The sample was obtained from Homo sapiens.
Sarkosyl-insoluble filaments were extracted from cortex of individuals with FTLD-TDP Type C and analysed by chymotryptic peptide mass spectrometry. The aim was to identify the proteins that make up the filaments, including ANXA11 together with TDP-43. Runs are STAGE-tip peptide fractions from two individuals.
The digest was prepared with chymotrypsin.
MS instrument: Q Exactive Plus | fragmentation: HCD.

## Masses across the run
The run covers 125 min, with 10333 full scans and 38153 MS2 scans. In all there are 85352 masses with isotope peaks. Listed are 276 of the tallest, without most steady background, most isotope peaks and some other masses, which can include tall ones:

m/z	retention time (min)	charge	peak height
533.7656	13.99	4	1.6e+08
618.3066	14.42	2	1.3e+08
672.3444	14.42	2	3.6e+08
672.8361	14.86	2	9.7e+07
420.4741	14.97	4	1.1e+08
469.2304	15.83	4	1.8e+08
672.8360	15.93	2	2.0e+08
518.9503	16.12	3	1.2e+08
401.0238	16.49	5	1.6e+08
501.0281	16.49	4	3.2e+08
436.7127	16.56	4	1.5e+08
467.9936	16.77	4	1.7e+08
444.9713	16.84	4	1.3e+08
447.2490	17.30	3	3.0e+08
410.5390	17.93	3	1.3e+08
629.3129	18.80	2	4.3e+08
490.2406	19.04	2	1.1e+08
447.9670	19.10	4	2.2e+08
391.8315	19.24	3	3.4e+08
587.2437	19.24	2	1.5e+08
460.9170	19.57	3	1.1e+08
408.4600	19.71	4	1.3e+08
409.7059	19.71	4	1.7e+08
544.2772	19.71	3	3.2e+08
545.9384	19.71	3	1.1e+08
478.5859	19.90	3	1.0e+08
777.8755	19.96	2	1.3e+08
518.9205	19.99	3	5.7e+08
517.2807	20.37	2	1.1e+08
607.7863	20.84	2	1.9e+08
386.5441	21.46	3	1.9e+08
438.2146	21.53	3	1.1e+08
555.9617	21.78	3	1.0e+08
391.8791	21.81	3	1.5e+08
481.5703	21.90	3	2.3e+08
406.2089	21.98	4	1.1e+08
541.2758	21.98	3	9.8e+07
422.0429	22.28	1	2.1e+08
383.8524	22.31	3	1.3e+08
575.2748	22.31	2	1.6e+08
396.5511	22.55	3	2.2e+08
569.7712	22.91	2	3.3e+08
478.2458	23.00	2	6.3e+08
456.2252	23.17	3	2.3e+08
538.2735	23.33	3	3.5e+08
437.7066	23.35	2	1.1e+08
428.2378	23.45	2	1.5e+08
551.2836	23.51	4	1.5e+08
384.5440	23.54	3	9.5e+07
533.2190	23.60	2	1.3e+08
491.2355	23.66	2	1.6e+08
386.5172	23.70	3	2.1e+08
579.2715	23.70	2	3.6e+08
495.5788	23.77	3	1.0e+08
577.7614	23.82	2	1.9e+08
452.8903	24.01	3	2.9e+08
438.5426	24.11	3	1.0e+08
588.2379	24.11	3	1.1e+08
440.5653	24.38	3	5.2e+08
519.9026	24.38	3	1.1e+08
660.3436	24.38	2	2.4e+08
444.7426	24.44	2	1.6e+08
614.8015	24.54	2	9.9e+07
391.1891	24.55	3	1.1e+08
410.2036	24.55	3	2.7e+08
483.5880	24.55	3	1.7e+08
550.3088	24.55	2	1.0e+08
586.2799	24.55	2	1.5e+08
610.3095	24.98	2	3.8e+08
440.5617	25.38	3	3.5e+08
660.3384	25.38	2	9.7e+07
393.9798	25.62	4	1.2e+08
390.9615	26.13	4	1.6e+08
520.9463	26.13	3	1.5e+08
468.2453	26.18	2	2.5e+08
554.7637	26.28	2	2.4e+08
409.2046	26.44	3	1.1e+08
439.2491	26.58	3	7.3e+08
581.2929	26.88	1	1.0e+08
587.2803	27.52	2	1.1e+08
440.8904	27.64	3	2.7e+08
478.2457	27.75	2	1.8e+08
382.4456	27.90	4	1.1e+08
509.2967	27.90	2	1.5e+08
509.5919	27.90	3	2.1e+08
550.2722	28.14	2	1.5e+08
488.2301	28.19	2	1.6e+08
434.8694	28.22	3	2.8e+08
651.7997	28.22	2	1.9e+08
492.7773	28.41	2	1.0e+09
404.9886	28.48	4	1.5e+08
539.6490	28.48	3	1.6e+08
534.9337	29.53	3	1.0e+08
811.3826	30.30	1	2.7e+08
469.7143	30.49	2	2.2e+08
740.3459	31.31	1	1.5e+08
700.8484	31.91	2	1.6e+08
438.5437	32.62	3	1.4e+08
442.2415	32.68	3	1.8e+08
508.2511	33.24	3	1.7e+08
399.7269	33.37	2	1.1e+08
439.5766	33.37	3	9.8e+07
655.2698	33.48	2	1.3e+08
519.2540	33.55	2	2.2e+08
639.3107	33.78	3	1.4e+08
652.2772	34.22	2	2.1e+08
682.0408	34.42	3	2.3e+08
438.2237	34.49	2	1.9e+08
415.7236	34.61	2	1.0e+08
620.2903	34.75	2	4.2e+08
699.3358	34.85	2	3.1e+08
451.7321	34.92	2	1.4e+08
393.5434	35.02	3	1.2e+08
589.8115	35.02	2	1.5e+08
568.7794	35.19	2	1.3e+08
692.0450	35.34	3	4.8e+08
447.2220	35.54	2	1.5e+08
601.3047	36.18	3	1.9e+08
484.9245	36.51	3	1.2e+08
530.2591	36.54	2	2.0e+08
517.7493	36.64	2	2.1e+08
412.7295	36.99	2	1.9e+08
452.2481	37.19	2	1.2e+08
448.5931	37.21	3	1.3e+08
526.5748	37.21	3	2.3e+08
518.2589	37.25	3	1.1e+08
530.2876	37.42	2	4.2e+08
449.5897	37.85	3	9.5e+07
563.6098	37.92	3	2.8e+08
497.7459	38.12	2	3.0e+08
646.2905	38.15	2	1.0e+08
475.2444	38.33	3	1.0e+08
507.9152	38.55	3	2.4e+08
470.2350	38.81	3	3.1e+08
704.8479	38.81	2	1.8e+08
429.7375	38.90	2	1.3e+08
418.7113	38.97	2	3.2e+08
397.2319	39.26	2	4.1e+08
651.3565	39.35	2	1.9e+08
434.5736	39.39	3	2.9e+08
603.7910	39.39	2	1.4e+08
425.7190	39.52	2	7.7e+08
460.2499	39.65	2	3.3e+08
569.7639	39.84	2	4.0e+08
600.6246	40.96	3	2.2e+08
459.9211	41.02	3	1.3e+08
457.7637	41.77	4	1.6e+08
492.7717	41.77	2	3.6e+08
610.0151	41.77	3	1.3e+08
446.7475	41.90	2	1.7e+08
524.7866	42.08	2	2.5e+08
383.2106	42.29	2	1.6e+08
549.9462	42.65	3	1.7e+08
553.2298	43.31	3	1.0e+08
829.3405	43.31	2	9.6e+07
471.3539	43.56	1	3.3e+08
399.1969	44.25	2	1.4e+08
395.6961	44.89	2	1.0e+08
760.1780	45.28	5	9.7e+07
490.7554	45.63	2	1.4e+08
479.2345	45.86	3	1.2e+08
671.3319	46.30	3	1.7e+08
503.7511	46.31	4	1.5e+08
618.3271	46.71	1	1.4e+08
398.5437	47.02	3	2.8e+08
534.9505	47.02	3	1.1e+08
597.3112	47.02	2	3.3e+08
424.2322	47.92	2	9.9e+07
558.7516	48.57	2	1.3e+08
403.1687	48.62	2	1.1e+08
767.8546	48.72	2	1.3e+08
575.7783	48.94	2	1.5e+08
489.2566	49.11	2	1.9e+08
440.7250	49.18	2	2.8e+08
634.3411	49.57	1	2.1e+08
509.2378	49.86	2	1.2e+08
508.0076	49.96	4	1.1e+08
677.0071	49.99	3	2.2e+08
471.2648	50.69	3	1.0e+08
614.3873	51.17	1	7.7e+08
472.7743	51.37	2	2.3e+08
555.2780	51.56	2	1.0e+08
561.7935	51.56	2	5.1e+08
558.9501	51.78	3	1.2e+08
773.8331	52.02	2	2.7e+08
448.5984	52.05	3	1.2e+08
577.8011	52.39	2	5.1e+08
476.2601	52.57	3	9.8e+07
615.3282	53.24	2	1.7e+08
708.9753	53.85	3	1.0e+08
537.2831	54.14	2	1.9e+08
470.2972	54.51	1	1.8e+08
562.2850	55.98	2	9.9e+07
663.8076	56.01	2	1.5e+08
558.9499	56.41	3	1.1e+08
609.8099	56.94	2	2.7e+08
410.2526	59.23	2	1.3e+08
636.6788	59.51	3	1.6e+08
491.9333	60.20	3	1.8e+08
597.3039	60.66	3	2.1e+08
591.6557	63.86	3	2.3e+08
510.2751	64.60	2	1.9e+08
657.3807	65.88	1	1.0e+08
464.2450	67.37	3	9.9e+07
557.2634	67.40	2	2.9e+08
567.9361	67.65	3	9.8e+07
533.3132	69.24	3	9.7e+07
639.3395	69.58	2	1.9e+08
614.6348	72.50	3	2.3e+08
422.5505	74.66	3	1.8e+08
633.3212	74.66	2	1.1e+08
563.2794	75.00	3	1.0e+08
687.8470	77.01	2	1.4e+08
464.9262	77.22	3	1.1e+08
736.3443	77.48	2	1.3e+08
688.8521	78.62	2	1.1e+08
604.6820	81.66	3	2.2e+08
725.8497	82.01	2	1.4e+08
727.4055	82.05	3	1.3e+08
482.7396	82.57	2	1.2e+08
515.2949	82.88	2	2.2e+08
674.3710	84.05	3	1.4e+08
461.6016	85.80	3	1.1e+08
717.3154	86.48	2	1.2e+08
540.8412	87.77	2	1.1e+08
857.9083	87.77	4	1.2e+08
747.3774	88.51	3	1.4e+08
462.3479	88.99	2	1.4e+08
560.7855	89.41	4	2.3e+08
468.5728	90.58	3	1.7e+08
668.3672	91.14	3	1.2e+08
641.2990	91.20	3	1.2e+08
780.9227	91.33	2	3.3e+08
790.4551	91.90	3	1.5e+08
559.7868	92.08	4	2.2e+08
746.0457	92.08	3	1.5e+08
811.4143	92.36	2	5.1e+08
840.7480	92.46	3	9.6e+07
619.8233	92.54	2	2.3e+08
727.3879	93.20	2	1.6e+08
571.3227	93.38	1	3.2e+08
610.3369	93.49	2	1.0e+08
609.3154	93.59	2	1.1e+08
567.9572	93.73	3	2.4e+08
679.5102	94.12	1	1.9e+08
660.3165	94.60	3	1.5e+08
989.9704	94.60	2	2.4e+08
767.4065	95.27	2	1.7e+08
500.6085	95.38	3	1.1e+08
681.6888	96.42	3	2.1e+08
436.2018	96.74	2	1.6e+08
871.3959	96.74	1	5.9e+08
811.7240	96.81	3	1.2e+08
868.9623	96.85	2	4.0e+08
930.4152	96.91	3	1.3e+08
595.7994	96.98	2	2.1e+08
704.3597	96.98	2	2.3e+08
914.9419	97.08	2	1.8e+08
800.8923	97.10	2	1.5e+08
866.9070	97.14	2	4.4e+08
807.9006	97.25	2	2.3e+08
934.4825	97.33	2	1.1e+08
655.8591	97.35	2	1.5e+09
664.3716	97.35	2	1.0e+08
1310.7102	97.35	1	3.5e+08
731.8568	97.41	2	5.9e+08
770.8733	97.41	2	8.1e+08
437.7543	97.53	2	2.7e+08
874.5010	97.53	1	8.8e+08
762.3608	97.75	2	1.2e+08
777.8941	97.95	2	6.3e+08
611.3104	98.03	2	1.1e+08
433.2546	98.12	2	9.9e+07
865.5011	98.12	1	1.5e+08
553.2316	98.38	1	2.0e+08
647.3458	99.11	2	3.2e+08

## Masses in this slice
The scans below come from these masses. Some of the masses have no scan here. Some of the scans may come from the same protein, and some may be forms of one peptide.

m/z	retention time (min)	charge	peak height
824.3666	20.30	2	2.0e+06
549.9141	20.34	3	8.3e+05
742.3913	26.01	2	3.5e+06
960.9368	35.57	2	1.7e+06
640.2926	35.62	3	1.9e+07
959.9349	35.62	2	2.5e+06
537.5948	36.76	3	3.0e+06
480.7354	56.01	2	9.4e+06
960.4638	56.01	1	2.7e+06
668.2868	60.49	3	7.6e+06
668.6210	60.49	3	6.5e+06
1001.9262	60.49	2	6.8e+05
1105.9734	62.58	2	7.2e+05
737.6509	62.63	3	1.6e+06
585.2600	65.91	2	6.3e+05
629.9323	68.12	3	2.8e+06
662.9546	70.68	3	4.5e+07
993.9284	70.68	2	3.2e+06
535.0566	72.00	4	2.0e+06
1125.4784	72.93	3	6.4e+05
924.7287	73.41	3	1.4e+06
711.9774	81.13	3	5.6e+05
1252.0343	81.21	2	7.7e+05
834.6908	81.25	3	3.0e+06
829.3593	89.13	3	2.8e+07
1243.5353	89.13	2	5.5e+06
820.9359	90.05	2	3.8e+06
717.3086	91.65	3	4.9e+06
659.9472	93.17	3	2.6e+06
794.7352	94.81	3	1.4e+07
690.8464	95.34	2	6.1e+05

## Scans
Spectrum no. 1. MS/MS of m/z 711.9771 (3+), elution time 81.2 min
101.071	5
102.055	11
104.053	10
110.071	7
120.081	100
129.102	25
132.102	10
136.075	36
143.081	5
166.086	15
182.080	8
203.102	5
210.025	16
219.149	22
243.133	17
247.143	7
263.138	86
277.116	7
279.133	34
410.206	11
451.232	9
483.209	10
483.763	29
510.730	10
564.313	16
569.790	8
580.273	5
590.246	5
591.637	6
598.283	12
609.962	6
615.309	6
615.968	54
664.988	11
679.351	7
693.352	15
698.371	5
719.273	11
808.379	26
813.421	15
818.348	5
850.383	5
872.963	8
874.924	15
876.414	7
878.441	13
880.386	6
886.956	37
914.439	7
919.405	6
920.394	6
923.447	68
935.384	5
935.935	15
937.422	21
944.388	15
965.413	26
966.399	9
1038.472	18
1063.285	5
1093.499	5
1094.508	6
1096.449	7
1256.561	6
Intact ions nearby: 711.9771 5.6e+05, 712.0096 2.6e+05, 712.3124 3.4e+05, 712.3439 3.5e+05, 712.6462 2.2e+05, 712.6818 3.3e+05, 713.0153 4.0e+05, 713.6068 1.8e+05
Peptide: FVGRC(+57.02)TEDMTEDELREF
Posterior probability: 0.99
Lower-ranked matches: none close
From: TAR DNA-binding protein 43 (TARDBP, Q13148)
Fragment assignments: imm(F) 120.081, b8 965.413, y6 808.379, a2 219.149, y7 937.422, y8 1038.472, y4 564.313, y5 693.352, y15++ 944.388, y1 166.086, imm(E) 102.055, imm(M) 104.053, y8-H2O++ 510.730, b8++ 483.209, y3 451.232, b2 247.143, y2-H2O 277.116, b9 1096.449, y7-H2O 919.405, b15++ 920.394, y15-H2O++ 935.384, b7 850.383, b10-H2O++ 590.246

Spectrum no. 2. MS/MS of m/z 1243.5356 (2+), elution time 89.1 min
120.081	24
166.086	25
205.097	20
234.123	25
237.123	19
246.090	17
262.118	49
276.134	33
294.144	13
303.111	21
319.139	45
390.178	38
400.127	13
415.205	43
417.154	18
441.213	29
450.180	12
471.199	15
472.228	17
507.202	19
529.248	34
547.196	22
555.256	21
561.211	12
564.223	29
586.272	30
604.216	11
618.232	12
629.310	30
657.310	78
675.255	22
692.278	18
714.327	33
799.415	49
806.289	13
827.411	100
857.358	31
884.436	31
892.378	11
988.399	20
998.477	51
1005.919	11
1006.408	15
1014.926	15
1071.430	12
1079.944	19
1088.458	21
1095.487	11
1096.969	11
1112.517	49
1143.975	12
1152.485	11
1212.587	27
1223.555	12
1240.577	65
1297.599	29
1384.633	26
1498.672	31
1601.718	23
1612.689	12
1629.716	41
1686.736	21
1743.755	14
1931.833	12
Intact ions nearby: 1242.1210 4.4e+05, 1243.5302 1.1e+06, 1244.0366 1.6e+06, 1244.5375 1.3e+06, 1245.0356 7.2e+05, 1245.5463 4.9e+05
Peptide: GNSRGGGAGLGNNQGSNMGGGMNFGAF
Posterior probability: 0.99
Lower-ranked matches: none close
From: TAR DNA-binding protein 43 (TARDBP, Q13148)
Fragment assignments: b10 827.411, b8 657.310, b14 1240.577, b12 998.477, b13 1112.517, a10 799.415, NF internal 262.118, NFG internal 319.139, b4 415.205, b18 1629.716, NFGA internal 390.178, b6 529.248, y3-H2O 276.134, b9 714.327, b11 884.436, b17 1498.672, y9 857.358, b7 586.272, a8 629.310, y4 441.213, b15 1297.599, a14 1212.587, b16 1384.633, NF-CO internal 234.123, y1 166.086, imm(F) 120.081, a18 1601.718, y5 555.256, b19 1686.736, b24-NH3++ 1088.458, NMG internal 303.111, FG internal 205.097, y10 988.399, y2 237.123, b5 472.228, NM internal 246.090, b23-NH3++ 1014.926, b20 1743.755, y3 294.144, b14-NH3 1223.555, b22 1931.833, b18-NH3 1612.689, GMNF internal 450.180, b13-NH3 1095.487, b24++ 1096.969, b21-NH3++ 892.378, b26-NH3++ 1152.485

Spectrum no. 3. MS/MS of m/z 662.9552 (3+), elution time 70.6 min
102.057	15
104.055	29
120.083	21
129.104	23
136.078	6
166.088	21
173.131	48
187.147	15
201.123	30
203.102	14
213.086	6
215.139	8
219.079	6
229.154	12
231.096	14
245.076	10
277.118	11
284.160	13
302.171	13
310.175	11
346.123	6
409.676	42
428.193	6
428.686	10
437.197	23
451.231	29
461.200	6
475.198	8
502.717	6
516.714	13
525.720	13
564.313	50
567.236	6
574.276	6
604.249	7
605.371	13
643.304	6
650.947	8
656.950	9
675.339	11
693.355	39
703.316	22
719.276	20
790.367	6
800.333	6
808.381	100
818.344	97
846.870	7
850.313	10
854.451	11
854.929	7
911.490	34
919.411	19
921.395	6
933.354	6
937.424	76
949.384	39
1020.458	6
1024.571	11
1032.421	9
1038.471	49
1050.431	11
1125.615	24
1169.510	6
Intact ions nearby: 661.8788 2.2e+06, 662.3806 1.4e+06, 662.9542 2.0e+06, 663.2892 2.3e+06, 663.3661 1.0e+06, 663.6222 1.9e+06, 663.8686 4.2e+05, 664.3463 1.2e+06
Against scan 1, this peptide measures about 147.07 Da lighter. The peaks in common include scan 1's y1, y3, y4, y5, y6, y7 and y8. Moved by the same mass, divided by the ion's charge: scan 1's b7 to 703.316 (b6 here), b8 to 818.344 (b7 here), b8++ to 409.676 (b7++ here), b9 to 949.384 (b8 here), b15++ to 846.870 (b14++ here).
Peptide: VGRC(+57.02)TEDMTEDELREF
Posterior probability: 0.99
Lower-ranked matches: none close
From: TAR DNA-binding protein 43 (TARDBP, Q13148)
Fragment assignments: y6 808.381, b7 818.344, y7 937.424, y4 564.313, y8 1038.471, b7++ 409.676, b8 949.384, y5 693.355, imm(M) 104.055, y3 451.231, a2 129.104, b6 703.316, imm(F) 120.083, y1 166.088, y7-H2O 919.411, TE-CO internal 203.102, TE internal 231.096, b9-H2O++ 516.714, b9++ 525.720, y5-H2O 675.339, y2-H2O 277.118, b9 1050.431, ED internal 245.076, b9-H2O 1032.421, parent-H2O+++ 656.950, b8++ 475.198, b14++ 846.870, TED internal 346.123, b7-H2O 800.333, y6-H2O 790.367, TE-H2O internal 213.086, b5 574.276, y8-H2O 1020.458, a8 921.395, y9 1169.510

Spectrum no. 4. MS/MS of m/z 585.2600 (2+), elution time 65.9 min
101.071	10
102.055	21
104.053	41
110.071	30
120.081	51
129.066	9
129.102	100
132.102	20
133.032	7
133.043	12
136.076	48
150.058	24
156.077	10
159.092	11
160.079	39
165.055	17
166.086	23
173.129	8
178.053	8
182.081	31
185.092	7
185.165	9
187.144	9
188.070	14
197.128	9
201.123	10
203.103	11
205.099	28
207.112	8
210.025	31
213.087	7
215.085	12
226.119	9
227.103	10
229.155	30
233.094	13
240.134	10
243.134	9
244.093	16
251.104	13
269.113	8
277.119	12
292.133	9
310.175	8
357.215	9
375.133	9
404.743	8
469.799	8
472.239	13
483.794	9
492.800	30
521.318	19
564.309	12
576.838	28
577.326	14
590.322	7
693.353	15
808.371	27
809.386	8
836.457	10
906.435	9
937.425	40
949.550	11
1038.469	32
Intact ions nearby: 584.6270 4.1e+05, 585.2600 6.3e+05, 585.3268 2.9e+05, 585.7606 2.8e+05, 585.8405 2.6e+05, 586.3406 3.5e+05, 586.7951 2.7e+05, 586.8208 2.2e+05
Relative to scan 3, the neutral mass is about 817.34 Da lighter. The peaks in common include that scan's y1, y4, y5, y6, y7 and y8. Moved by the same mass: that scan's b9 to 233.094 (b2 here).
Peptide: MTEDELREF
Posterior probability: 0.99
Lower-ranked matches: none close
From: TAR DNA-binding protein 43 (TARDBP, Q13148)
Fragment assignments: imm(F) 120.081, imm(M) 104.053, y7 937.425, y8 1038.469, a2 205.099, y6 808.371, y1 166.086, imm(E) 102.055, y5 693.353, b2 233.094, y2-H2O 277.119, b2-H2O 215.085, y4 564.309

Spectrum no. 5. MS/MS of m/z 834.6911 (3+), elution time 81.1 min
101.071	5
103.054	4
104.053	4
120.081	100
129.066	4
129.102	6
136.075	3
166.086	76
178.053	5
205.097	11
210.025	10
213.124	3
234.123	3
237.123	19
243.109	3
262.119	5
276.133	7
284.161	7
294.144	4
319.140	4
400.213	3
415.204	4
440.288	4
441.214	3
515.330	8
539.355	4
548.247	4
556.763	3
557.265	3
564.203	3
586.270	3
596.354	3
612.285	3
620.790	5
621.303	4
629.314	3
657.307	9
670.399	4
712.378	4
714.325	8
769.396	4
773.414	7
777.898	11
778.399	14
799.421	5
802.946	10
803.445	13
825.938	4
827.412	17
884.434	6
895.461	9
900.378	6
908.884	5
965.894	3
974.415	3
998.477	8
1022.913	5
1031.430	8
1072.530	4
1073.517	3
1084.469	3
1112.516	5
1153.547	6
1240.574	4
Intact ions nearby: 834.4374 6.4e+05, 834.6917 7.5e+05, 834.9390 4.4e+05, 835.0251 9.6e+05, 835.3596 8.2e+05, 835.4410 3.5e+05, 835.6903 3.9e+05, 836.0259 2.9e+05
Compared with scan 2, the neutral mass is about 15.99 Da heavier. The peaks in common include that scan's b11, b12, b13, b14, y1, y2, y3 and y4.
Peptide: GNSRGGGAGLGNNQGSNM(+15.99)GGGMNFGAF
Posterior probability: 0.80
Lower-ranked matches: GNSRGGGAGLGNNQGSNMGGGM(+15.99)NFGAF (0.20)
From: TAR DNA-binding protein 43 (TARDBP, Q13148)
Fragment assignments (top candidate): imm(F) 120.081, y1 166.086, y2 237.123, b10 827.412, FG internal 205.097, b8 657.307, b9 714.325, b12 998.477, b23++ 1031.430, y3-H2O 276.133, b11 884.434, b21-NH3++ 900.378, a10 799.421, b23-NH3++ 1022.913, NF internal 262.119, b14++ 620.790, imm(Q) 101.071, b13 1112.516, b21++ 908.884, NFG internal 319.140, y3 294.144, b13-NH3++ 548.247, b14 1240.574, imm(M) 104.053, GA internal 129.066, b4 415.204, b14-NH3++ 612.285, a8 629.314, b7 586.270, b22++ 974.415, y4 441.214, b13++ M+1 557.265, NF-CO internal 234.123, b22-NH3++ 965.894, b13++ 556.763, NQ internal 243.109

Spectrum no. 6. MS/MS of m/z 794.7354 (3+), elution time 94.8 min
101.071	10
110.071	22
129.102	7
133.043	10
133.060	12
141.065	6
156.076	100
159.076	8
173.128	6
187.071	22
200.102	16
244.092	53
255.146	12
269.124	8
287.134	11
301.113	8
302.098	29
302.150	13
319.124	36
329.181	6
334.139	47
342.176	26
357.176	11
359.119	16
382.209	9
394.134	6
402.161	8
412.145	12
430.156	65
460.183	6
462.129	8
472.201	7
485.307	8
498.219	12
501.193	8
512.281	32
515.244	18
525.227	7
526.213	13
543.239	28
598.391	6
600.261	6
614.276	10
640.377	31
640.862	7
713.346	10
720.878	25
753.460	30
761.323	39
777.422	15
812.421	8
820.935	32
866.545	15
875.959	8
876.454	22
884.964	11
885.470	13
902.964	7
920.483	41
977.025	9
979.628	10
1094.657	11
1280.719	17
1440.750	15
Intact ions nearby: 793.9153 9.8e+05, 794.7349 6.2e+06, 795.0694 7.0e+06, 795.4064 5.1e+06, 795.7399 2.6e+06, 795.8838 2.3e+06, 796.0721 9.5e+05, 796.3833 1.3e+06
Peptide: ADDQIAQSLC(+57.02)GEDLIIKGISVH
Posterior probability: 0.99
Lower-ranked matches: none close
From: TAR DNA-binding protein 43 (TARDBP, Q13148)
Fragment assignments: y1 156.076, b4 430.156, DQ internal 244.092, y17++ 920.483, y5 512.281, y15++ 820.935, y6 640.377, y7 753.460, b3 302.098, b5 543.239, y3 342.176, y13++ 720.878, y16-NH3++ 876.454, b2 187.071, imm(H) 110.071, a5 515.244, y12 1280.719, DDQ internal 359.119, AQ internal 200.102, y13 1440.750, y8 866.545, y14++ 777.422, b5-NH3 526.213, y16++ M+1 885.470, y2 255.146, b4-H2O 412.145, DQI internal 357.176, y10 1094.657, AQS internal 287.134, y16++ 884.964, y9 979.628, b6 614.276, imm(Q) 101.071, imm(C(cam)) 133.043, y18++ 977.025, AQS-H2O internal 269.124, y15-NH3++ 812.421, y16-H2O++ 875.959, C(+57.02)GED internal 462.129, a2 159.076, a4 402.161, y12++ 640.862, DDQI internal 472.201, b5-H2O 525.227, QSL internal 329.181, LC(+57.02)GE internal 460.183

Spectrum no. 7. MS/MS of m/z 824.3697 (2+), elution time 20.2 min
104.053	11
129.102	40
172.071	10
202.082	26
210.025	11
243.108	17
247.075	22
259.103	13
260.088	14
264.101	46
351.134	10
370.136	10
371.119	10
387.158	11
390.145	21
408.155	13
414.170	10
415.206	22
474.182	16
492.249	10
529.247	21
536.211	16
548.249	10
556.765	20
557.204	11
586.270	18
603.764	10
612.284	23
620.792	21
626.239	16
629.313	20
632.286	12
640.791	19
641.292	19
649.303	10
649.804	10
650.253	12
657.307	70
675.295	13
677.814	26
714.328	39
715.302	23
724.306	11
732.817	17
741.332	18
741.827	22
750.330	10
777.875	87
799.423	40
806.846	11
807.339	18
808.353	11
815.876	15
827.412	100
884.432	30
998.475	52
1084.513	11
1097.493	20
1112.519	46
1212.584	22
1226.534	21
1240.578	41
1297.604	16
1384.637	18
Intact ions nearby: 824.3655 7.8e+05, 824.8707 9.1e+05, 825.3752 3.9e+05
Against scan 2, the neutral mass is about 838.33 Da lighter. Recurring here: scan 2's b9, b10, b11, b12, b13, b14, b15 and b16.
Peptide: GNSRGGGAGLGNNQGSNM
Posterior probability: 0.99
Lower-ranked matches: none close
From: TAR DNA-binding protein 43 (TARDBP, Q13148)
Fragment assignments: b10 827.412, b8 657.307, b12 998.475, y2 264.101, b13 1112.519, b14 1240.578, a10 799.423, b9 714.328, b11 884.432, NS internal 202.082, b14-NH3++ 612.284, b17-NH3++ M+1 741.827, a14 1212.584, b4 415.206, y2-NH3 247.075, b6 529.247, y4-H2O 390.145, b14++ 620.792, b13++ 556.765, a8 629.313, b15-NH3++ 640.791, b15-NH3++ M+1 641.292, b17-NH3++ 741.332, b7 586.270, b16 1384.637, NQ internal 243.108, y5 536.211, b15 1297.604, y4 408.155, b3 259.103, y6 650.253, imm(M) 104.053, y3 351.134, b15++ M+1 649.804, b2 172.071, b15++ 649.303, GNNQ internal 414.170, b13-NH3++ 548.249

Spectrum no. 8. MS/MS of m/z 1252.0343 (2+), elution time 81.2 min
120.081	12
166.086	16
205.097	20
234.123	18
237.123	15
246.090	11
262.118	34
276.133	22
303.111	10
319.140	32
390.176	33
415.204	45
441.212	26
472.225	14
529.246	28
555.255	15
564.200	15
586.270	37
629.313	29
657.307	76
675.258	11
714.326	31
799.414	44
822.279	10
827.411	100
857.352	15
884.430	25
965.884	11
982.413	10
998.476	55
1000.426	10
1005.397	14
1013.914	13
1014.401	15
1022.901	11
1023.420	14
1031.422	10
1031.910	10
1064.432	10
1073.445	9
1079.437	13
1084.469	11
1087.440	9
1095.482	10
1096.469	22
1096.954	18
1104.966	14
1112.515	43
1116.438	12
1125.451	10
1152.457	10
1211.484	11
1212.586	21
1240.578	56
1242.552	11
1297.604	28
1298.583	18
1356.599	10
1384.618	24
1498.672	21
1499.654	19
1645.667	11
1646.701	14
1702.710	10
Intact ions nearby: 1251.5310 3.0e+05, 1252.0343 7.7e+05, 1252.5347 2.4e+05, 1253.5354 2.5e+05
Peptide: GNSRGGGAGLGNNQGSNM(+15.99)GGGMNFGAF isolated at M+1
Posterior probability: 0.95
Lower-ranked matches: none close
From: TAR DNA-binding protein 43 (TARDBP, Q13148)
Fragment assignments: b10 827.411, b8 657.307, b14 1240.578, b12 998.476, b4 415.204, a10 799.414, b13 1112.515, b7 586.270, NF internal 262.118, NFGA internal 390.176, NFG internal 319.140, b9 714.326, a8 629.313, b6 529.246, b15 1297.604, y4 441.212, b11 884.430, b16 1384.618, y3-H2O 276.133, b17 1498.672, a14 1212.586, FG internal 205.097, NF-CO internal 234.123, y1 166.086, y2 237.123, y5 555.255, y9 857.352, b5 472.225, b24++ 1104.966, imm(F) 120.081, MN internal 246.090, b23++ 1031.422, b13-NH3 1095.482, GMN internal 303.111, b19 1702.710

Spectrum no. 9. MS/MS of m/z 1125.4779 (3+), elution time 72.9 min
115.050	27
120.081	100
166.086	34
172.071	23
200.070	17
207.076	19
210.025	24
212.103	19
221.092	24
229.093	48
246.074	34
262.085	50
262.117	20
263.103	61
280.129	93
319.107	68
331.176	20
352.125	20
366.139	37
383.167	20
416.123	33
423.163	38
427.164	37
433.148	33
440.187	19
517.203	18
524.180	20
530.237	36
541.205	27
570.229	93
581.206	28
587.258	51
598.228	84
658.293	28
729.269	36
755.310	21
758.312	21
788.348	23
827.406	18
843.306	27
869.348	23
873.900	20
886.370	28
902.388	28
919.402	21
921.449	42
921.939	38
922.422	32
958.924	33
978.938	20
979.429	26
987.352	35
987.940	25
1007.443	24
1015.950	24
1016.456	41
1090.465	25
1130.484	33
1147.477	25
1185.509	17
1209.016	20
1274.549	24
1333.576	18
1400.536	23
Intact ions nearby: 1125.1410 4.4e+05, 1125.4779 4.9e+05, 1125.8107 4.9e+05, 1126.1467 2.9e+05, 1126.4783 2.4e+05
Peptide: GGNPGGFGNQGGFGNSRGGGAGLGNNQGSNMGGGM(+15.99)NF isolated at M+1
Posterior probability: 0.85
Lower-ranked matches: GGNPGGFGNQGGFGN(+0.98)SRGGGAGLGNNQGSNMGGGM(+15.99)NF (0.05)
From: TAR DNA-binding protein 43 (TARDBP, Q13148)
Fragment assignments (top candidate): imm(F) 120.081, y2 280.129, b7-NH3 570.229, y6 598.228, GM(+15.99)N internal 319.107, y2-NH3 263.103, b7 587.258, M(+15.99)N internal 262.085, b3 229.093, b24++ M+1 1016.456, b6-NH3 423.163, y3 427.164, b5-NH3 366.139, PGGFGN internal 530.237, y7 729.269, y10 987.352, y1 166.086, b21++ 902.388, y6-NH3 581.206, b10 886.370, b2 115.050, y8 843.306, y5 541.205, b13 1147.477, b24-NH3++ 1007.443, b24++ 1015.950, b10-NH3 869.348, y14 1400.536, GN internal 172.071, b9 758.312, y2-H2O 262.117, b5 383.167, y5-NH3 524.180, b23-NH3++ 978.938, b6 440.187, NP internal 212.103, b27-NH3++ 1185.509

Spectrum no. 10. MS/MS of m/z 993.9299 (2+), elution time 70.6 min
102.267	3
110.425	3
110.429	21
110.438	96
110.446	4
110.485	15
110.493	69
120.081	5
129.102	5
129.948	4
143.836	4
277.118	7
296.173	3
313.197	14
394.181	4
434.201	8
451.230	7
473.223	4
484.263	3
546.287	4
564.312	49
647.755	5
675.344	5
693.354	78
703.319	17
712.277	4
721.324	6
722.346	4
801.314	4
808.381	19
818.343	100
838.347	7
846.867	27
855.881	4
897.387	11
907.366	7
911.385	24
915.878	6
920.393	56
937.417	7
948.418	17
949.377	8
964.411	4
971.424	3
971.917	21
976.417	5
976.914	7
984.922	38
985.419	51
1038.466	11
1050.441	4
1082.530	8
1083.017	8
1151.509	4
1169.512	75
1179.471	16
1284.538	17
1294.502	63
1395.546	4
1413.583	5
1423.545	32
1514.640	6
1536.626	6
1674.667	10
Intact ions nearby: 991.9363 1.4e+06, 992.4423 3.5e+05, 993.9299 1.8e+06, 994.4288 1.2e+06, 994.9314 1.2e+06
The same neutral mass as scan 3, at another charge and at about the same time. Shared peaks include scan 3's b14++, y3, y4, y5, y6, y7, y8 and y9.
Peptide: VGRC(+57.02)TEDMTEDELREF
Posterior probability: 0.99
Lower-ranked matches: none close
From: TAR DNA-binding protein 43 (TARDBP, Q13148)
Fragment assignments: b7 818.343, y5 693.354, y9 1169.512, b11 1294.502, y7-NH3 920.393, parent-NH3++ 985.419, y4 564.312, parent-H2O++ 984.922, b12 1423.545, b14++ 846.867, b15++ 911.385, y6 808.381, b6 703.319, y10 1284.538, b10 1179.471, b3 313.197, y8 1038.466, y13 1674.667, y3-NH3 434.201, b8 949.377, y14-NH3++ 907.366, b14-NH3++ 838.347, y3 451.230, y2-H2O 277.118, y7 937.417, y12 1514.640, y14++ 915.878, b13 1536.626, imm(F) 120.081, y11 1413.583, a2 129.102, b11++ 647.755, y5-H2O 675.344, y9-H2O 1151.509, b9 1050.441, b4 473.223, b12++ 712.277, b7-NH3 801.314, a12 1395.546, b3-NH3 296.173

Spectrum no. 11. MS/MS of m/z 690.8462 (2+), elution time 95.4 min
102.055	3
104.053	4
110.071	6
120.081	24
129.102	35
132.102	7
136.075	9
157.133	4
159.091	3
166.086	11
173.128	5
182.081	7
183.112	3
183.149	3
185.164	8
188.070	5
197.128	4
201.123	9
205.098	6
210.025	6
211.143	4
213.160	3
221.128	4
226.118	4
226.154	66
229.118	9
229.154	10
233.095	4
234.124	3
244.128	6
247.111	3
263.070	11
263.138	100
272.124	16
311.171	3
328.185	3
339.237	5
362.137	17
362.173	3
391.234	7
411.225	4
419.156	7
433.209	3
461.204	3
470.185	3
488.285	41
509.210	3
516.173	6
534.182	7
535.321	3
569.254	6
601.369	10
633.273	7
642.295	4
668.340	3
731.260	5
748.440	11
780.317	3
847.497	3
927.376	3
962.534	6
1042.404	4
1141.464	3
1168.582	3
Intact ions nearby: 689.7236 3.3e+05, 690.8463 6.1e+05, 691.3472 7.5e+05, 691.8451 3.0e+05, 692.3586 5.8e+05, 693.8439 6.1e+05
Peptide: GDVM(+15.99)DVFIPKPF
Posterior probability: 0.99
Lower-ranked matches: none close
From: TAR DNA-binding protein 43 (TARDBP, Q13148)
Fragment assignments: y2 263.138, PK internal 226.154, y4 488.285, imm(F) 120.081, DVM(+15.99) internal 362.137, b3 272.124, y6 748.440, y1 166.086, M(+15.99)D internal 263.070, y5 601.369, b4 419.156, y3 391.234, b5 534.182, b5-H2O 516.173, a3 244.128, b6-CH4SO 569.254, y8 962.534, IPK internal 339.237, imm(M) 104.053, IP internal 211.143, DVF internal 362.173, b7 780.317, IP-CO internal 183.149, VM(+15.99) internal 247.111, y7 847.497, VM(+15.99)DV internal 461.204, b5-CH4SO 470.185

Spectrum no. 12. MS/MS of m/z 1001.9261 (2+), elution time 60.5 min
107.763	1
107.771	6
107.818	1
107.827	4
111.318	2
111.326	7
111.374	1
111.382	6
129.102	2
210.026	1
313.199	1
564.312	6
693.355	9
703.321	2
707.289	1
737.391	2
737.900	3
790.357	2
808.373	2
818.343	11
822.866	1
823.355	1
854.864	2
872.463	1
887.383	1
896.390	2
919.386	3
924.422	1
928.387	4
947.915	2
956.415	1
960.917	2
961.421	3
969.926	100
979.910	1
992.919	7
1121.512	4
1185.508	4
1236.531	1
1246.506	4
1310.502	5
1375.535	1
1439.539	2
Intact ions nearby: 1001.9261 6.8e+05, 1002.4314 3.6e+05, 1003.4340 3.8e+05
Compared with scan 10, the neutral mass is about 15.99 Da heavier. Shared peaks include scan 10's b3, b6, b7, y4, y5 and y6. Shifted by that mass, divided by the ion's charge: that scan's b11 to 1310.502, b12 to 1439.539, b14++ to 854.864, b15++ to 919.386, y9 to 1185.508.
Peptide: VGRC(+57.02)TEDM(+15.99)TEDELREF
Posterior probability: 0.99
Lower-ranked matches: none close
From: TAR DNA-binding protein 43 (TARDBP, Q13148)
Fragment assignments: parent-CH4SO++ 969.926, b7 818.343, y5 693.355, parent-H2O++ 992.919, y4 564.312, b11 1310.502, y9-CH4SO 1121.512, y9 1185.508, b11-CH4SO 1246.506, b15++ 919.386, b6 703.321, a2 129.102, y6 808.373, b12 1439.539, b14++ 854.864, y10-CH4SO 1236.531, b12-CH4SO 1375.535, b3 313.199

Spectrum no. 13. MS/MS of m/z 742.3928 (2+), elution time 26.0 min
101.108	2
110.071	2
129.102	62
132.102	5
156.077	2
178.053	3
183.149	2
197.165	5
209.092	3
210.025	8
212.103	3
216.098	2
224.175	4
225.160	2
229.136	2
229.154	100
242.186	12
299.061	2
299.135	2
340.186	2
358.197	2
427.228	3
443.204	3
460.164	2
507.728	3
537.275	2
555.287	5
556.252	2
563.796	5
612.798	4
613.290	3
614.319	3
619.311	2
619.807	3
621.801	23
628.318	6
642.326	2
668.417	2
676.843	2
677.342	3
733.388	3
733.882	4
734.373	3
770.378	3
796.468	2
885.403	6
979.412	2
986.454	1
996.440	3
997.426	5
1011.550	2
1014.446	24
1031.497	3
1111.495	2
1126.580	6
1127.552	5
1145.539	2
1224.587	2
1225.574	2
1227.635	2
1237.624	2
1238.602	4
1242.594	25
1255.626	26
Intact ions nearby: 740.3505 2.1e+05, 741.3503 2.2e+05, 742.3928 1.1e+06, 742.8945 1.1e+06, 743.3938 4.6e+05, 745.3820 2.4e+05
Peptide: KLPNSKQSQDEPL
Posterior probability: 0.99
Lower-ranked matches: none close
From: TAR DNA-binding protein 43 (TARDBP, Q13148)
Fragment assignments: y2 229.154, b11 1255.626, y11 1242.594, y11++ 621.801, b2 242.186, b11++ 628.318, b10 1126.580, y1 132.102, b10++ 563.796, b10-NH3++ 555.287, b11-NH3 1238.602, y11-H2O++ 612.798, parent-NH3++ 733.882, b2-H2O 224.175, PN internal 212.103, PNSK internal 427.228, y11-NH3++ 613.290, b11-NH3++ 619.807, parent-H2O++ 733.388, y9 1031.497, b12++ M+1 677.342, y11-NH3 1225.574, b9 1011.550, y3-H2O 340.186, b12++ 676.843, b11-H2O 1237.624, b11-H2O++ 619.311, y11-H2O 1224.587, y10 1145.539, PNS internal 299.135, a11 1227.635, SQDE internal 460.164, b2-NH3 225.160, QS internal 216.098, a1 101.108, b7 796.468, y3 358.197

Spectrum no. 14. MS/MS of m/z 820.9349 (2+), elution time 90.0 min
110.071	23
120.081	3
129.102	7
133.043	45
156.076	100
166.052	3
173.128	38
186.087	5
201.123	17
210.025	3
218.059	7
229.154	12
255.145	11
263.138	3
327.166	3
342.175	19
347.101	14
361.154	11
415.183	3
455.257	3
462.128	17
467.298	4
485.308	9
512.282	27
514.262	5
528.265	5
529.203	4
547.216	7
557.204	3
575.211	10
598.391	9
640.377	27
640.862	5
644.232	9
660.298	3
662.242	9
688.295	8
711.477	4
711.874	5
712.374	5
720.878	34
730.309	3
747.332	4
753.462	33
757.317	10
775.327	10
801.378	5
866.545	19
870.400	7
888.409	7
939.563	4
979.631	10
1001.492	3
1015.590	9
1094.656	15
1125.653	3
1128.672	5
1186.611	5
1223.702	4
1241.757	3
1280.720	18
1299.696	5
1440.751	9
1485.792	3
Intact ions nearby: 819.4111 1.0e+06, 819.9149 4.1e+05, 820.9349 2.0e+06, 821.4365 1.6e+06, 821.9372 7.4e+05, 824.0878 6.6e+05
Compared with scan 6, this peptide measures about 741.33 Da lighter. Recurring here: that scan's y7, y8, y9, y10, y12, y12++, y13 and y13++.
Peptide: SLC(+57.02)GEDLIIKGISVH
Posterior probability: 0.90
Lower-ranked matches: none close
Fragment assignments: y1 156.076, imm(C(cam)) 133.043, a2 173.128, y13++ 720.878, y7 753.462, y6 640.377, y5 512.282, imm(H) 110.071, y8 866.545, y3 342.175, y12 1280.720, C(+57.02)GED internal 462.128, b2 201.123, y10 1094.656, C(+57.02)GE internal 347.101, y2 255.145, b3 361.154, b7-H2O 757.317, y9 979.631, b7 775.327, b6-H2O 644.232, y13 1440.751, b6 662.242, b8 888.409, b5 547.216, C(+57.02)G internal 218.059, b8-H2O 870.400, y12++ 640.862, b12 1299.696, y13-H2O++ M+1 712.374, y13-H2O++ 711.874, b11 1186.611, y11 1223.702, b5-H2O 529.203, a7 747.332, y4 455.257, GEDL internal 415.183, b14 1485.792, b9 1001.492

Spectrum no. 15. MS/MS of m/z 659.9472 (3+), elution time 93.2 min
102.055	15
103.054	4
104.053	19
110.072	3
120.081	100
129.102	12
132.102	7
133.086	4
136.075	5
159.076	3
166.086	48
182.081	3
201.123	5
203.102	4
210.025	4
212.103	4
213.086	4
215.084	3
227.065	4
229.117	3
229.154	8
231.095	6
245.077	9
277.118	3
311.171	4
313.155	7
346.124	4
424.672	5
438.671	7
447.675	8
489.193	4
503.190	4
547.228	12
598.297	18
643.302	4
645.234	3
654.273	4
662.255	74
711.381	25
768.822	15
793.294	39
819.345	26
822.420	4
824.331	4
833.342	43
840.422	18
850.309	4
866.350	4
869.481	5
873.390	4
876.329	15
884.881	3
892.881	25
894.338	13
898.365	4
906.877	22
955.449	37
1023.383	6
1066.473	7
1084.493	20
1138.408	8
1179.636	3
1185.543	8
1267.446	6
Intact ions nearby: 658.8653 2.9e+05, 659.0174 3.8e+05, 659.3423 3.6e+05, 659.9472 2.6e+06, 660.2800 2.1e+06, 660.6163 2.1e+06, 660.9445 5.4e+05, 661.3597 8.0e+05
Peptide: RC(+57.02)TEDMTEDELREFF
Posterior probability: 0.99
Lower-ranked matches: none close
From: TAR DNA-binding protein 43 (TARDBP, Q13148)
Fragment assignments: imm(F) 120.081, b5 662.255, y1 166.086, b13++ 833.342, b6 793.294, y7 955.449, y5 711.381, b14++ 906.877, y8 1084.493, imm(M) 104.053, y4 598.297, y6 840.422, imm(E) 102.055, b7-H2O 876.329, b12++ 768.822, b7 894.338, b4 547.228, ED internal 245.077, b9 1138.408, y9 1185.543, b7++ 447.675, b7-H2O++ 438.671, y2 313.155, y8-H2O 1066.473, TE internal 231.095, b10 1267.446, b8 1023.383, TE-CO internal 203.102, a7 866.350, parent-NH3+++ 654.273, ED-H2O internal 227.065, TED internal 346.124, TE-H2O internal 213.086, b13-H2O++ 824.331, b8-H2O++ 503.190, b14-NH3++ 898.365, EF internal 277.118, b5-NH3 645.234

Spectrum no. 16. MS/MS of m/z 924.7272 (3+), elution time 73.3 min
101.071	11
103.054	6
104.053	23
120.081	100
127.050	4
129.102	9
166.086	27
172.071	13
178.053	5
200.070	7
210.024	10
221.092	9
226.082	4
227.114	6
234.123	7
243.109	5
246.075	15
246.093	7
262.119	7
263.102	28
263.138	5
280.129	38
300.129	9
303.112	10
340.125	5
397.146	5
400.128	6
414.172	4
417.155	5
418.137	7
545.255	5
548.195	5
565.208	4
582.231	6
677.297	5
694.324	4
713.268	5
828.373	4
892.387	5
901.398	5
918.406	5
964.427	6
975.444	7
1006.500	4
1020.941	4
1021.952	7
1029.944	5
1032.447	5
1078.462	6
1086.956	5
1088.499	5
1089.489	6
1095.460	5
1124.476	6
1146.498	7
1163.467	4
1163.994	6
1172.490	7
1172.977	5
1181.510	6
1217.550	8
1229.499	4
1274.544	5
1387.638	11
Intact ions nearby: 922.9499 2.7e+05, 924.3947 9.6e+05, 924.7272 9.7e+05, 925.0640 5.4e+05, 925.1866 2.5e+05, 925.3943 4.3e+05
Peptide: GNQGGFGNSRGGGAGLGN(+0.98)NQGSNMGGGMNF
Posterior probability: 0.35
Lower-ranked matches: GNQGGFGNSRGGGAGLGNN(+0.98)QGSNMGGGMNF (0.30); GNQGGFGNSRGGGAGLGNNQGSNMGGGMNF isolated at M+1 (0.10); GNQGGFGNSRGGGAGLGNNQ(+0.98)GSNMGGGMNF (0.10)
From: TAR DNA-binding protein 43 (TARDBP, Q13148)
Fragment assignments (top candidate): imm(F) 120.081, y2 280.129, y2-NH3 263.102, y1 166.086, imm(M) 104.053, b2 172.071, imm(Q) 101.071, b16 1387.638, NMG internal 303.112, b3 300.129, b14 1217.550, b23-NH3++ 1021.952, y2-H2O 262.119, b10 975.444, b27-H2O++ 1172.490, b13 1146.498, b27++ 1181.510, b12 1089.489, b25++ 1124.476, b22-H2O++ 964.427, y6 582.231, b5-NH3 397.146, b4-NH3 340.125, b27-NH3++ 1172.977, y7 713.268, b20-H2O++ 892.387, b15 1274.544, b20++ 901.398, b11 1032.447, b24-H2O++ 1086.956, NQ internal 243.109, b5 414.172, y22++ 1020.941, y6-NH3 565.208, b16++ 694.324, b19-H2O++ 828.373

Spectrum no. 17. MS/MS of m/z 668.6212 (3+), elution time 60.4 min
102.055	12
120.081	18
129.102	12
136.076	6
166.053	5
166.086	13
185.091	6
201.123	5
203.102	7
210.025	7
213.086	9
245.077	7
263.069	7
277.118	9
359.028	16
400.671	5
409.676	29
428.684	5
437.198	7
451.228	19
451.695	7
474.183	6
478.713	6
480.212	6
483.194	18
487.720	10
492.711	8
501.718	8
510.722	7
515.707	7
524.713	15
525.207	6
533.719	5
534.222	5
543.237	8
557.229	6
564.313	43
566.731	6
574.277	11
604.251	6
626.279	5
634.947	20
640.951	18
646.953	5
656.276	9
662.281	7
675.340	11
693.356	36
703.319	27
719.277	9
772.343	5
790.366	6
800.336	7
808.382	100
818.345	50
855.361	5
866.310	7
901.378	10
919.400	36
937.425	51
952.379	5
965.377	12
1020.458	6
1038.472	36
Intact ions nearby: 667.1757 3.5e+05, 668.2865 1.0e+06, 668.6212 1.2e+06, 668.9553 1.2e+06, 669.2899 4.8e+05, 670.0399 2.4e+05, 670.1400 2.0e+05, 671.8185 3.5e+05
Peptide: VGRC(+57.02)TEDM(+15.99)TEDELREF isolated at M+1
Posterior probability: 0.99
Lower-ranked matches: none close
From: TAR DNA-binding protein 43 (TARDBP, Q13148)
Fragment assignments: y6 808.382, y7 937.425, b7 818.345, y4 564.313, y5 693.356, y8 1038.472, b7++ 409.676, b6 703.319, y3 451.228, imm(F) 120.081, b8++ 483.194, b9-H2O++ 524.713, y1 166.086, imm(E) 102.055, b8 965.377, a2 129.102, b5 574.277, y5-H2O 675.340, b8-CH4SO 901.378, y2-H2O 277.118, DM(+15.99) internal 263.069, parent-H2O+++ 662.281, ED internal 245.077, b7-H2O 800.336, y8-H2O 1020.458, b9-NH3++ 525.207, b8-H2O++ 474.183, y6-H2O 790.366, parent-CH4SO+++ 646.953, b9++ M+1 534.222, b9++ 533.719, b7-H2O++ 400.671

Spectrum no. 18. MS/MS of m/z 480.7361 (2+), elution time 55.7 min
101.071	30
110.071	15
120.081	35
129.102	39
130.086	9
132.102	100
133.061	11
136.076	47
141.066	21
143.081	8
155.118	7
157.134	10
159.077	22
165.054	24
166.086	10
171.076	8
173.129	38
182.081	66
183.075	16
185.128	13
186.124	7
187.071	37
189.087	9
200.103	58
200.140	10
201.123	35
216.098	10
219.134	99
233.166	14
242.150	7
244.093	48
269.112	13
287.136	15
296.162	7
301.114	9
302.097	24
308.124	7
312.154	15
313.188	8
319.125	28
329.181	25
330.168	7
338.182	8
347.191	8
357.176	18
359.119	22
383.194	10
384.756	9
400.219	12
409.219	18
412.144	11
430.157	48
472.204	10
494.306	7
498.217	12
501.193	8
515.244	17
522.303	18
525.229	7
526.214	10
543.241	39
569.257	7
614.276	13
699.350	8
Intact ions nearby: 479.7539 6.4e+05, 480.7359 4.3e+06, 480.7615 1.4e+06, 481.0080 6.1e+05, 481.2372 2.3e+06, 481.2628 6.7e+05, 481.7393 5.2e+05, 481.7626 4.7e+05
Relative to scan 6, this peptide measures about 1421.73 Da lighter. The peaks in common include scan 6's b2, b3, b4, b5 and b6.
Peptide: ADDQIAQSL
Posterior probability: 0.99
Lower-ranked matches: none close
From: TAR DNA-binding protein 43 (TARDBP, Q13148)
Fragment assignments: y1 132.102, y2 219.134, b4 430.157, b5 543.241, b2 187.071, y2-H2O 201.123, imm(Q) 101.071, y3-H2O 329.181, b3 302.097, a2 159.077, DDQ internal 359.119, DQI internal 357.176, a5 515.244, AQS internal 287.136, b6 614.276, y4-H2O 400.219, b4-H2O 412.144, b5-NH3 526.214, DDQI internal 472.204, QIA internal 313.188, y3 347.191, y3-NH3 330.168, b5-H2O 525.229

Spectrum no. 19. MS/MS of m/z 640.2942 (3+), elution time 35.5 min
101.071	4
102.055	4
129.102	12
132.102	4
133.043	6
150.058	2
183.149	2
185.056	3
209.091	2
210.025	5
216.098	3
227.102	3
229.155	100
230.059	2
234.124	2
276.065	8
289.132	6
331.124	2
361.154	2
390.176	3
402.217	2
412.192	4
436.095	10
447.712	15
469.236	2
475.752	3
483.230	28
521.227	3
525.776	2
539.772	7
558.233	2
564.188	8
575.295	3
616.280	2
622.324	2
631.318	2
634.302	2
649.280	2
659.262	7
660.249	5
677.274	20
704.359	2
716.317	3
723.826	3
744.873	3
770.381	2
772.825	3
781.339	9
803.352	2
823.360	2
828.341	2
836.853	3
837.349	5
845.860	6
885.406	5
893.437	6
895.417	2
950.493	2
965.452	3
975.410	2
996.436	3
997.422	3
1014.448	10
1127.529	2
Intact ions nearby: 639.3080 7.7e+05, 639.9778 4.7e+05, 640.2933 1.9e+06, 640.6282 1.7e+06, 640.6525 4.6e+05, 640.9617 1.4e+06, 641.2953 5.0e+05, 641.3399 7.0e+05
Against scan 13, the neutral mass is about 435.09 Da heavier. Recurring here: scan 13's y1 and y2. Moved by the same mass, divided by the ion's charge: that scan's b2 to 677.274 (b5 here), b10++ to 781.339 (b13++ here), b11++ to 845.860 (b14++ here).
Peptide: C(+57.02)DC(+57.02)KLPNSKQSQDEPL
Posterior probability: 0.99
Lower-ranked matches: none close
From: TAR DNA-binding protein 43 (TARDBP, Q13148)
Fragment assignments: y2 229.155, b5 677.274, b3 436.095, b13++ 781.339, b4 564.188, b2 276.065, b5-H2O 659.262, a1 133.043, b14++ 845.860, C(+57.02)K internal 289.132, b5-NH3 660.249, b14-NH3++ 837.349, y1 132.102, imm(Q) 101.071, imm(E) 102.055, QS internal 216.098, EP internal 227.102, b13-NH3++ 772.825, b12++ 723.826, b14-H2O++ 836.853, SQD internal 331.124, b10++ 616.280, a5 649.280, y10-H2O 1127.529, C(+57.02)KL internal 402.217, EP-H2O internal 209.091, b8 975.410

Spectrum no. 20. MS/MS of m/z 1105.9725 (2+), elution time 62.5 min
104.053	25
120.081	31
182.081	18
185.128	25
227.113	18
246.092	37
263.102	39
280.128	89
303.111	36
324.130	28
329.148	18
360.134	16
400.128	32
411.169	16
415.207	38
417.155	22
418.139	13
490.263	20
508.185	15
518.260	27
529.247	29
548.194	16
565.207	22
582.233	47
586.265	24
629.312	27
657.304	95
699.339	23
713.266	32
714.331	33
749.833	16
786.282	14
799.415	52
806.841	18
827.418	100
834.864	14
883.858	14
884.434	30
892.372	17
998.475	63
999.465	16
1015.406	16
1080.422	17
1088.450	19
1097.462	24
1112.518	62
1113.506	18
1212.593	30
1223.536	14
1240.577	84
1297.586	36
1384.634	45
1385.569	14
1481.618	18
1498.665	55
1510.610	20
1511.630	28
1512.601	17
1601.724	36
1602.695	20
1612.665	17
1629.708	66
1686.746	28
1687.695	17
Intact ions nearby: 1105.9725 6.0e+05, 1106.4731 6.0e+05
Against scan 2, this peptide measures about 275.13 Da lighter. Shared peaks include scan 2's b12, b13, b14, b15, b16, b17, b18 and b19. Moved by the same mass: that scan's y5 to 280.128 (y2 here), y9 to 582.233 (y6 here), y10 to 713.266 (y7 here).
Peptide: GNSRGGGAGLGNNQGSNMGGGMNF
Posterior probability: 0.99
Lower-ranked matches: none close
From: TAR DNA-binding protein 43 (TARDBP, Q13148)
Fragment assignments: b10 827.418, b8 657.304, y2 280.128, b14 1240.577, b18 1629.708, b12 998.475, b13 1112.518, b17 1498.665, a10 799.415, y6 582.233, b16 1384.634, y2-NH3 263.102, b4 415.207, NM internal 246.092, a18 1601.724, NMG internal 303.111, b15 1297.586, b9 714.331, y7 713.266, imm(F) 120.081, b11 884.434, b6 529.247, b19 1686.746, a8 629.312, imm(M) 104.053, parent-NH3++ 1097.462, b7 586.265, y6-NH3 565.207, b18-NH3++ 806.841, b17-NH3 1481.618, b18-NH3 1612.665, b21-NH3++ 892.372, y3 411.169, NMGG internal 360.134, b17++ 749.833, y5-NH3 508.185, b14-NH3 1223.536, b19-H2O++ 834.864

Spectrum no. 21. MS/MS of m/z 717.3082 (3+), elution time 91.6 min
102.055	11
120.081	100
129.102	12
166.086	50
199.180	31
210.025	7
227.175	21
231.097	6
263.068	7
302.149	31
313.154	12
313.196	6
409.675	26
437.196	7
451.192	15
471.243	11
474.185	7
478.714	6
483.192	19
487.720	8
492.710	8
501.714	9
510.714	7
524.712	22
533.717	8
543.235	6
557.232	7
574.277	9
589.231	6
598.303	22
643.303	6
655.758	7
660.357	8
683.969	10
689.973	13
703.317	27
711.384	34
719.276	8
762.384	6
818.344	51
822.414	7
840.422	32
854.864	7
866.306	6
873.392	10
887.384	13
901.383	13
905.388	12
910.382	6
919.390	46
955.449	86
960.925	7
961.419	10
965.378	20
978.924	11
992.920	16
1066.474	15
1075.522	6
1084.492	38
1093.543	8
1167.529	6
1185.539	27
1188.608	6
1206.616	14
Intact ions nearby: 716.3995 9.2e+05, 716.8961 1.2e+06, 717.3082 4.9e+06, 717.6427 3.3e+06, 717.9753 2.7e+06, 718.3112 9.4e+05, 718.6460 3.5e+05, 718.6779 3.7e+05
Compared with scan 12, the neutral mass is about 147.07 Da heavier. Shared peaks include scan 12's b3, b6, b7, b14++ and b15++. Moved by the same mass: that scan's y4 to 711.384 (y5 here), y5 to 840.422 (y6 here), y6 to 955.449 (y7 here).
Peptide: VGRC(+57.02)TEDM(+15.99)TEDELREFF
Posterior probability: 0.99
Lower-ranked matches: none close
From: TAR DNA-binding protein 43 (TARDBP, Q13148)
Fragment assignments: imm(F) 120.081, y7 955.449, b7 818.344, y1 166.086, b15++ 919.390, y8 1084.492, y5 711.384, y6 840.422, b6 703.317, y9 1185.539, b7++ 409.675, b9-H2O++ 524.712, y4 598.303, b8 965.378, b8++ 483.192, b16++ 992.920, y8-H2O 1066.474, b8-CH4SO 901.383, y2 313.154, a2 129.102, imm(E) 102.055, b5 574.277, b9++ 533.717, b11++ 655.758, b8-H2O++ 474.185, DM(+15.99) internal 263.068, b14++ 854.864, y6-H2O 822.414, b3 313.196, b15-H2O++ 910.382, b10-H2O++ 589.231, TE internal 231.097, y9-H2O 1167.529

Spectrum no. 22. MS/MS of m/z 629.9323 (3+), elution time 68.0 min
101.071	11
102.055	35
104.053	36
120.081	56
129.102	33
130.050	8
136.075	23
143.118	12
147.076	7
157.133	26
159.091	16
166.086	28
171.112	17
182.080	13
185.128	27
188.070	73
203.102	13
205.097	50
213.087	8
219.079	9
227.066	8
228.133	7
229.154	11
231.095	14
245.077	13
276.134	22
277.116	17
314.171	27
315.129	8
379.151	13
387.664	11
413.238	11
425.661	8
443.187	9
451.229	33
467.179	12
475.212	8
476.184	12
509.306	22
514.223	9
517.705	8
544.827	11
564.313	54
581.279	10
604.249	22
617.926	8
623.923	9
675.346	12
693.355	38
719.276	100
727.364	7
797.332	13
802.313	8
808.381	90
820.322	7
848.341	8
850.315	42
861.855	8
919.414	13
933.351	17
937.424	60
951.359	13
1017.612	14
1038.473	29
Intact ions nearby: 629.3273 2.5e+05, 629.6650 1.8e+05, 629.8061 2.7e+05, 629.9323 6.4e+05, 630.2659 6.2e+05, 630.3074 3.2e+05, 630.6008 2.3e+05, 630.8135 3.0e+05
Relative to scan 3, this peptide measures about 99.07 Da lighter. Shared peaks include that scan's y1, y3, y4, y5, y6, y7 and y8. Moved by the same mass, divided by the ion's charge: scan 3's b5 to 475.212 (b4 here), b6 to 604.249 (b5 here), b7 to 719.276 (b6 here), b8 to 850.315 (b7 here), b8++ to 425.661 (b7++ here).
Peptide: GRC(+57.02)TEDMTEDELREF
Posterior probability: 0.99
Lower-ranked matches: none close
From: TAR DNA-binding protein 43 (TARDBP, Q13148)
Fragment assignments: b6 719.276, y6 808.381, y7 937.424, imm(F) 120.081, y4 564.313, b7 850.315, y5 693.355, imm(M) 104.053, imm(E) 102.055, y3 451.229, y8 1038.473, y1 166.086, b5 604.249, y2-H2O 277.116, b8-H2O 933.351, TE internal 231.095, b8 951.359, b13++ 797.332, ED internal 245.077, y7-H2O 919.414, TE-CO internal 203.102, b8-H2O++ 467.179, b8++ 476.184, y5-H2O 675.346, parent-H2O+++ 623.923, b14++ 861.855, TE-H2O internal 213.087, ED-H2O internal 227.066, b7++ 425.661, b4 475.212

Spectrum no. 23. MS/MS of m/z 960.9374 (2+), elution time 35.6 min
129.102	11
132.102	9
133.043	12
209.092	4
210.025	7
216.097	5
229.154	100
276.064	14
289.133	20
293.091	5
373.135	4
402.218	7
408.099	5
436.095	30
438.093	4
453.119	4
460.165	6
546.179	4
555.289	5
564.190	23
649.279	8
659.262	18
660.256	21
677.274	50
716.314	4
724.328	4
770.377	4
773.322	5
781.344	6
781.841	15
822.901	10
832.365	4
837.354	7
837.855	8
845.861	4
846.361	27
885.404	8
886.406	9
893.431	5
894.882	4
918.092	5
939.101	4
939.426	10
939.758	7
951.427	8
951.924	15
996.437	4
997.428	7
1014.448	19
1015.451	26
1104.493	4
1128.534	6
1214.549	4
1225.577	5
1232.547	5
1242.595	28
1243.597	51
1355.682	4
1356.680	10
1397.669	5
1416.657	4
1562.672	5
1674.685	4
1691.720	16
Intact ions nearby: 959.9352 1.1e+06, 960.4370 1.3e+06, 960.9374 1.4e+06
Peptide: C(+57.02)DC(+57.02)KLPN(+0.98)SKQSQDEPL isolated at M+1
Posterior probability: 0.80
Lower-ranked matches: C(+57.02)DC(+57.02)KLPNSKQ(+0.98)SQDEPL isolated at M+1 (0.10)
From: TAR DNA-binding protein 43 (TARDBP, Q13148)
Fragment assignments (top candidate): y2 229.154, y11 1243.597, b5 677.274, b3 436.095, b14++ 846.361, b4 564.190, b5-NH3 660.256, C(+57.02)K internal 289.133, b5-H2O 659.262, b14 1691.720, b13++ 781.841, parent-NH3++ 951.924, b2 276.064, a1 133.043, y12 1356.680, y14++ 822.901, y1 132.102, b14-NH3++ 837.855, parent-H2O++ 951.427, a5 649.279, C(+57.02)KL internal 402.218, b14-H2O++ 837.354, y10-H2O 1128.534, y11-H2O 1225.577, b13 1562.672, b10 1232.547, QS internal 216.097, b13-NH3++ 773.322, a3 408.099, b15++ 894.882, b4-H2O 546.179, b12++ 724.328, b14-NH3 1674.685, b9 1104.493, QDE internal 373.135, b10-H2O 1214.549

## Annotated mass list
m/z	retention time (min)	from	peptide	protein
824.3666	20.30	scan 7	GNSRGGGAGLGNNQGSNM	TARDBP
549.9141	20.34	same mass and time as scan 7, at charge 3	GNSRGGGAGLGNNQGSNM	TARDBP
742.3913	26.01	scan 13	KLPNSKQSQDEPL	TARDBP
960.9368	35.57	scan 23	C(+57.02)DC(+57.02)KLPN(+0.98)SKQSQDEPL isolated at M+1 (uncertain)	TARDBP
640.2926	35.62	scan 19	C(+57.02)DC(+57.02)KLPNSKQSQDEPL	TARDBP
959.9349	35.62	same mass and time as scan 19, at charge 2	C(+57.02)DC(+57.02)KLPNSKQSQDEPL	TARDBP
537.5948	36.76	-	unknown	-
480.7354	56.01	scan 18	ADDQIAQSL	TARDBP
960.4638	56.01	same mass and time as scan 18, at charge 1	ADDQIAQSL	TARDBP
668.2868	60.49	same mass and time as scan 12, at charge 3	VGRC(+57.02)TEDM(+15.99)TEDELREF	TARDBP
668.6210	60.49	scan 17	VGRC(+57.02)TEDM(+15.99)TEDELREF isolated at M+1	TARDBP
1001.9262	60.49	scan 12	VGRC(+57.02)TEDM(+15.99)TEDELREF	TARDBP
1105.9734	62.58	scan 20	GNSRGGGAGLGNNQGSNMGGGMNF	TARDBP
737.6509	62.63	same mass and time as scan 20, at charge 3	GNSRGGGAGLGNNQGSNMGGGMNF	TARDBP
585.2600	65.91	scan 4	MTEDELREF	TARDBP
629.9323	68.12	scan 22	GRC(+57.02)TEDMTEDELREF	TARDBP
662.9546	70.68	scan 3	VGRC(+57.02)TEDMTEDELREF	TARDBP
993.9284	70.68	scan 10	VGRC(+57.02)TEDMTEDELREF	TARDBP
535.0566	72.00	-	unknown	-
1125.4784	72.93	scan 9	GGNPGGFGNQGGFGNSRGGGAGLGNNQGSNMGGGM(+15.99)NF isolated at M+1	TARDBP
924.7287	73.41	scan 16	GNQGGFGNSRGGGAGLGN(+0.98)NQGSNMGGGMNF (uncertain)	TARDBP
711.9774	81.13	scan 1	FVGRC(+57.02)TEDMTEDELREF	TARDBP
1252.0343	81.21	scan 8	GNSRGGGAGLGNNQGSNM(+15.99)GGGMNFGAF isolated at M+1	TARDBP
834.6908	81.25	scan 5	GNSRGGGAGLGNNQGSNM(+15.99)GGGMNFGAF (site uncertain)	TARDBP
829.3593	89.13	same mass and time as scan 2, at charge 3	GNSRGGGAGLGNNQGSNMGGGMNFGAF	TARDBP
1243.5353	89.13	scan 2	GNSRGGGAGLGNNQGSNMGGGMNFGAF	TARDBP
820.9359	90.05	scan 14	SLC(+57.02)GEDLIIKGISVH	-
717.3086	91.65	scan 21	VGRC(+57.02)TEDM(+15.99)TEDELREFF	TARDBP
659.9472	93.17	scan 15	RC(+57.02)TEDMTEDELREFF	TARDBP
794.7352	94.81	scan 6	ADDQIAQSLC(+57.02)GEDLIIKGISVH	TARDBP
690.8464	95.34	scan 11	GDVM(+15.99)DVFIPKPF	TARDBP

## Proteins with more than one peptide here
- Scans 1, 2, 3, 4, 5, 6, 7, 8, 9, 10, 11, 12, 13, 15, 16, 17, 18, 19, 20, 21, 22 and 23: 16 peptides of TAR DNA-binding protein 43 (TARDBP, Q13148). These scans cover residues 173-188, 194-211, 215-226, 235-256 and 277-316 of its 414 residues.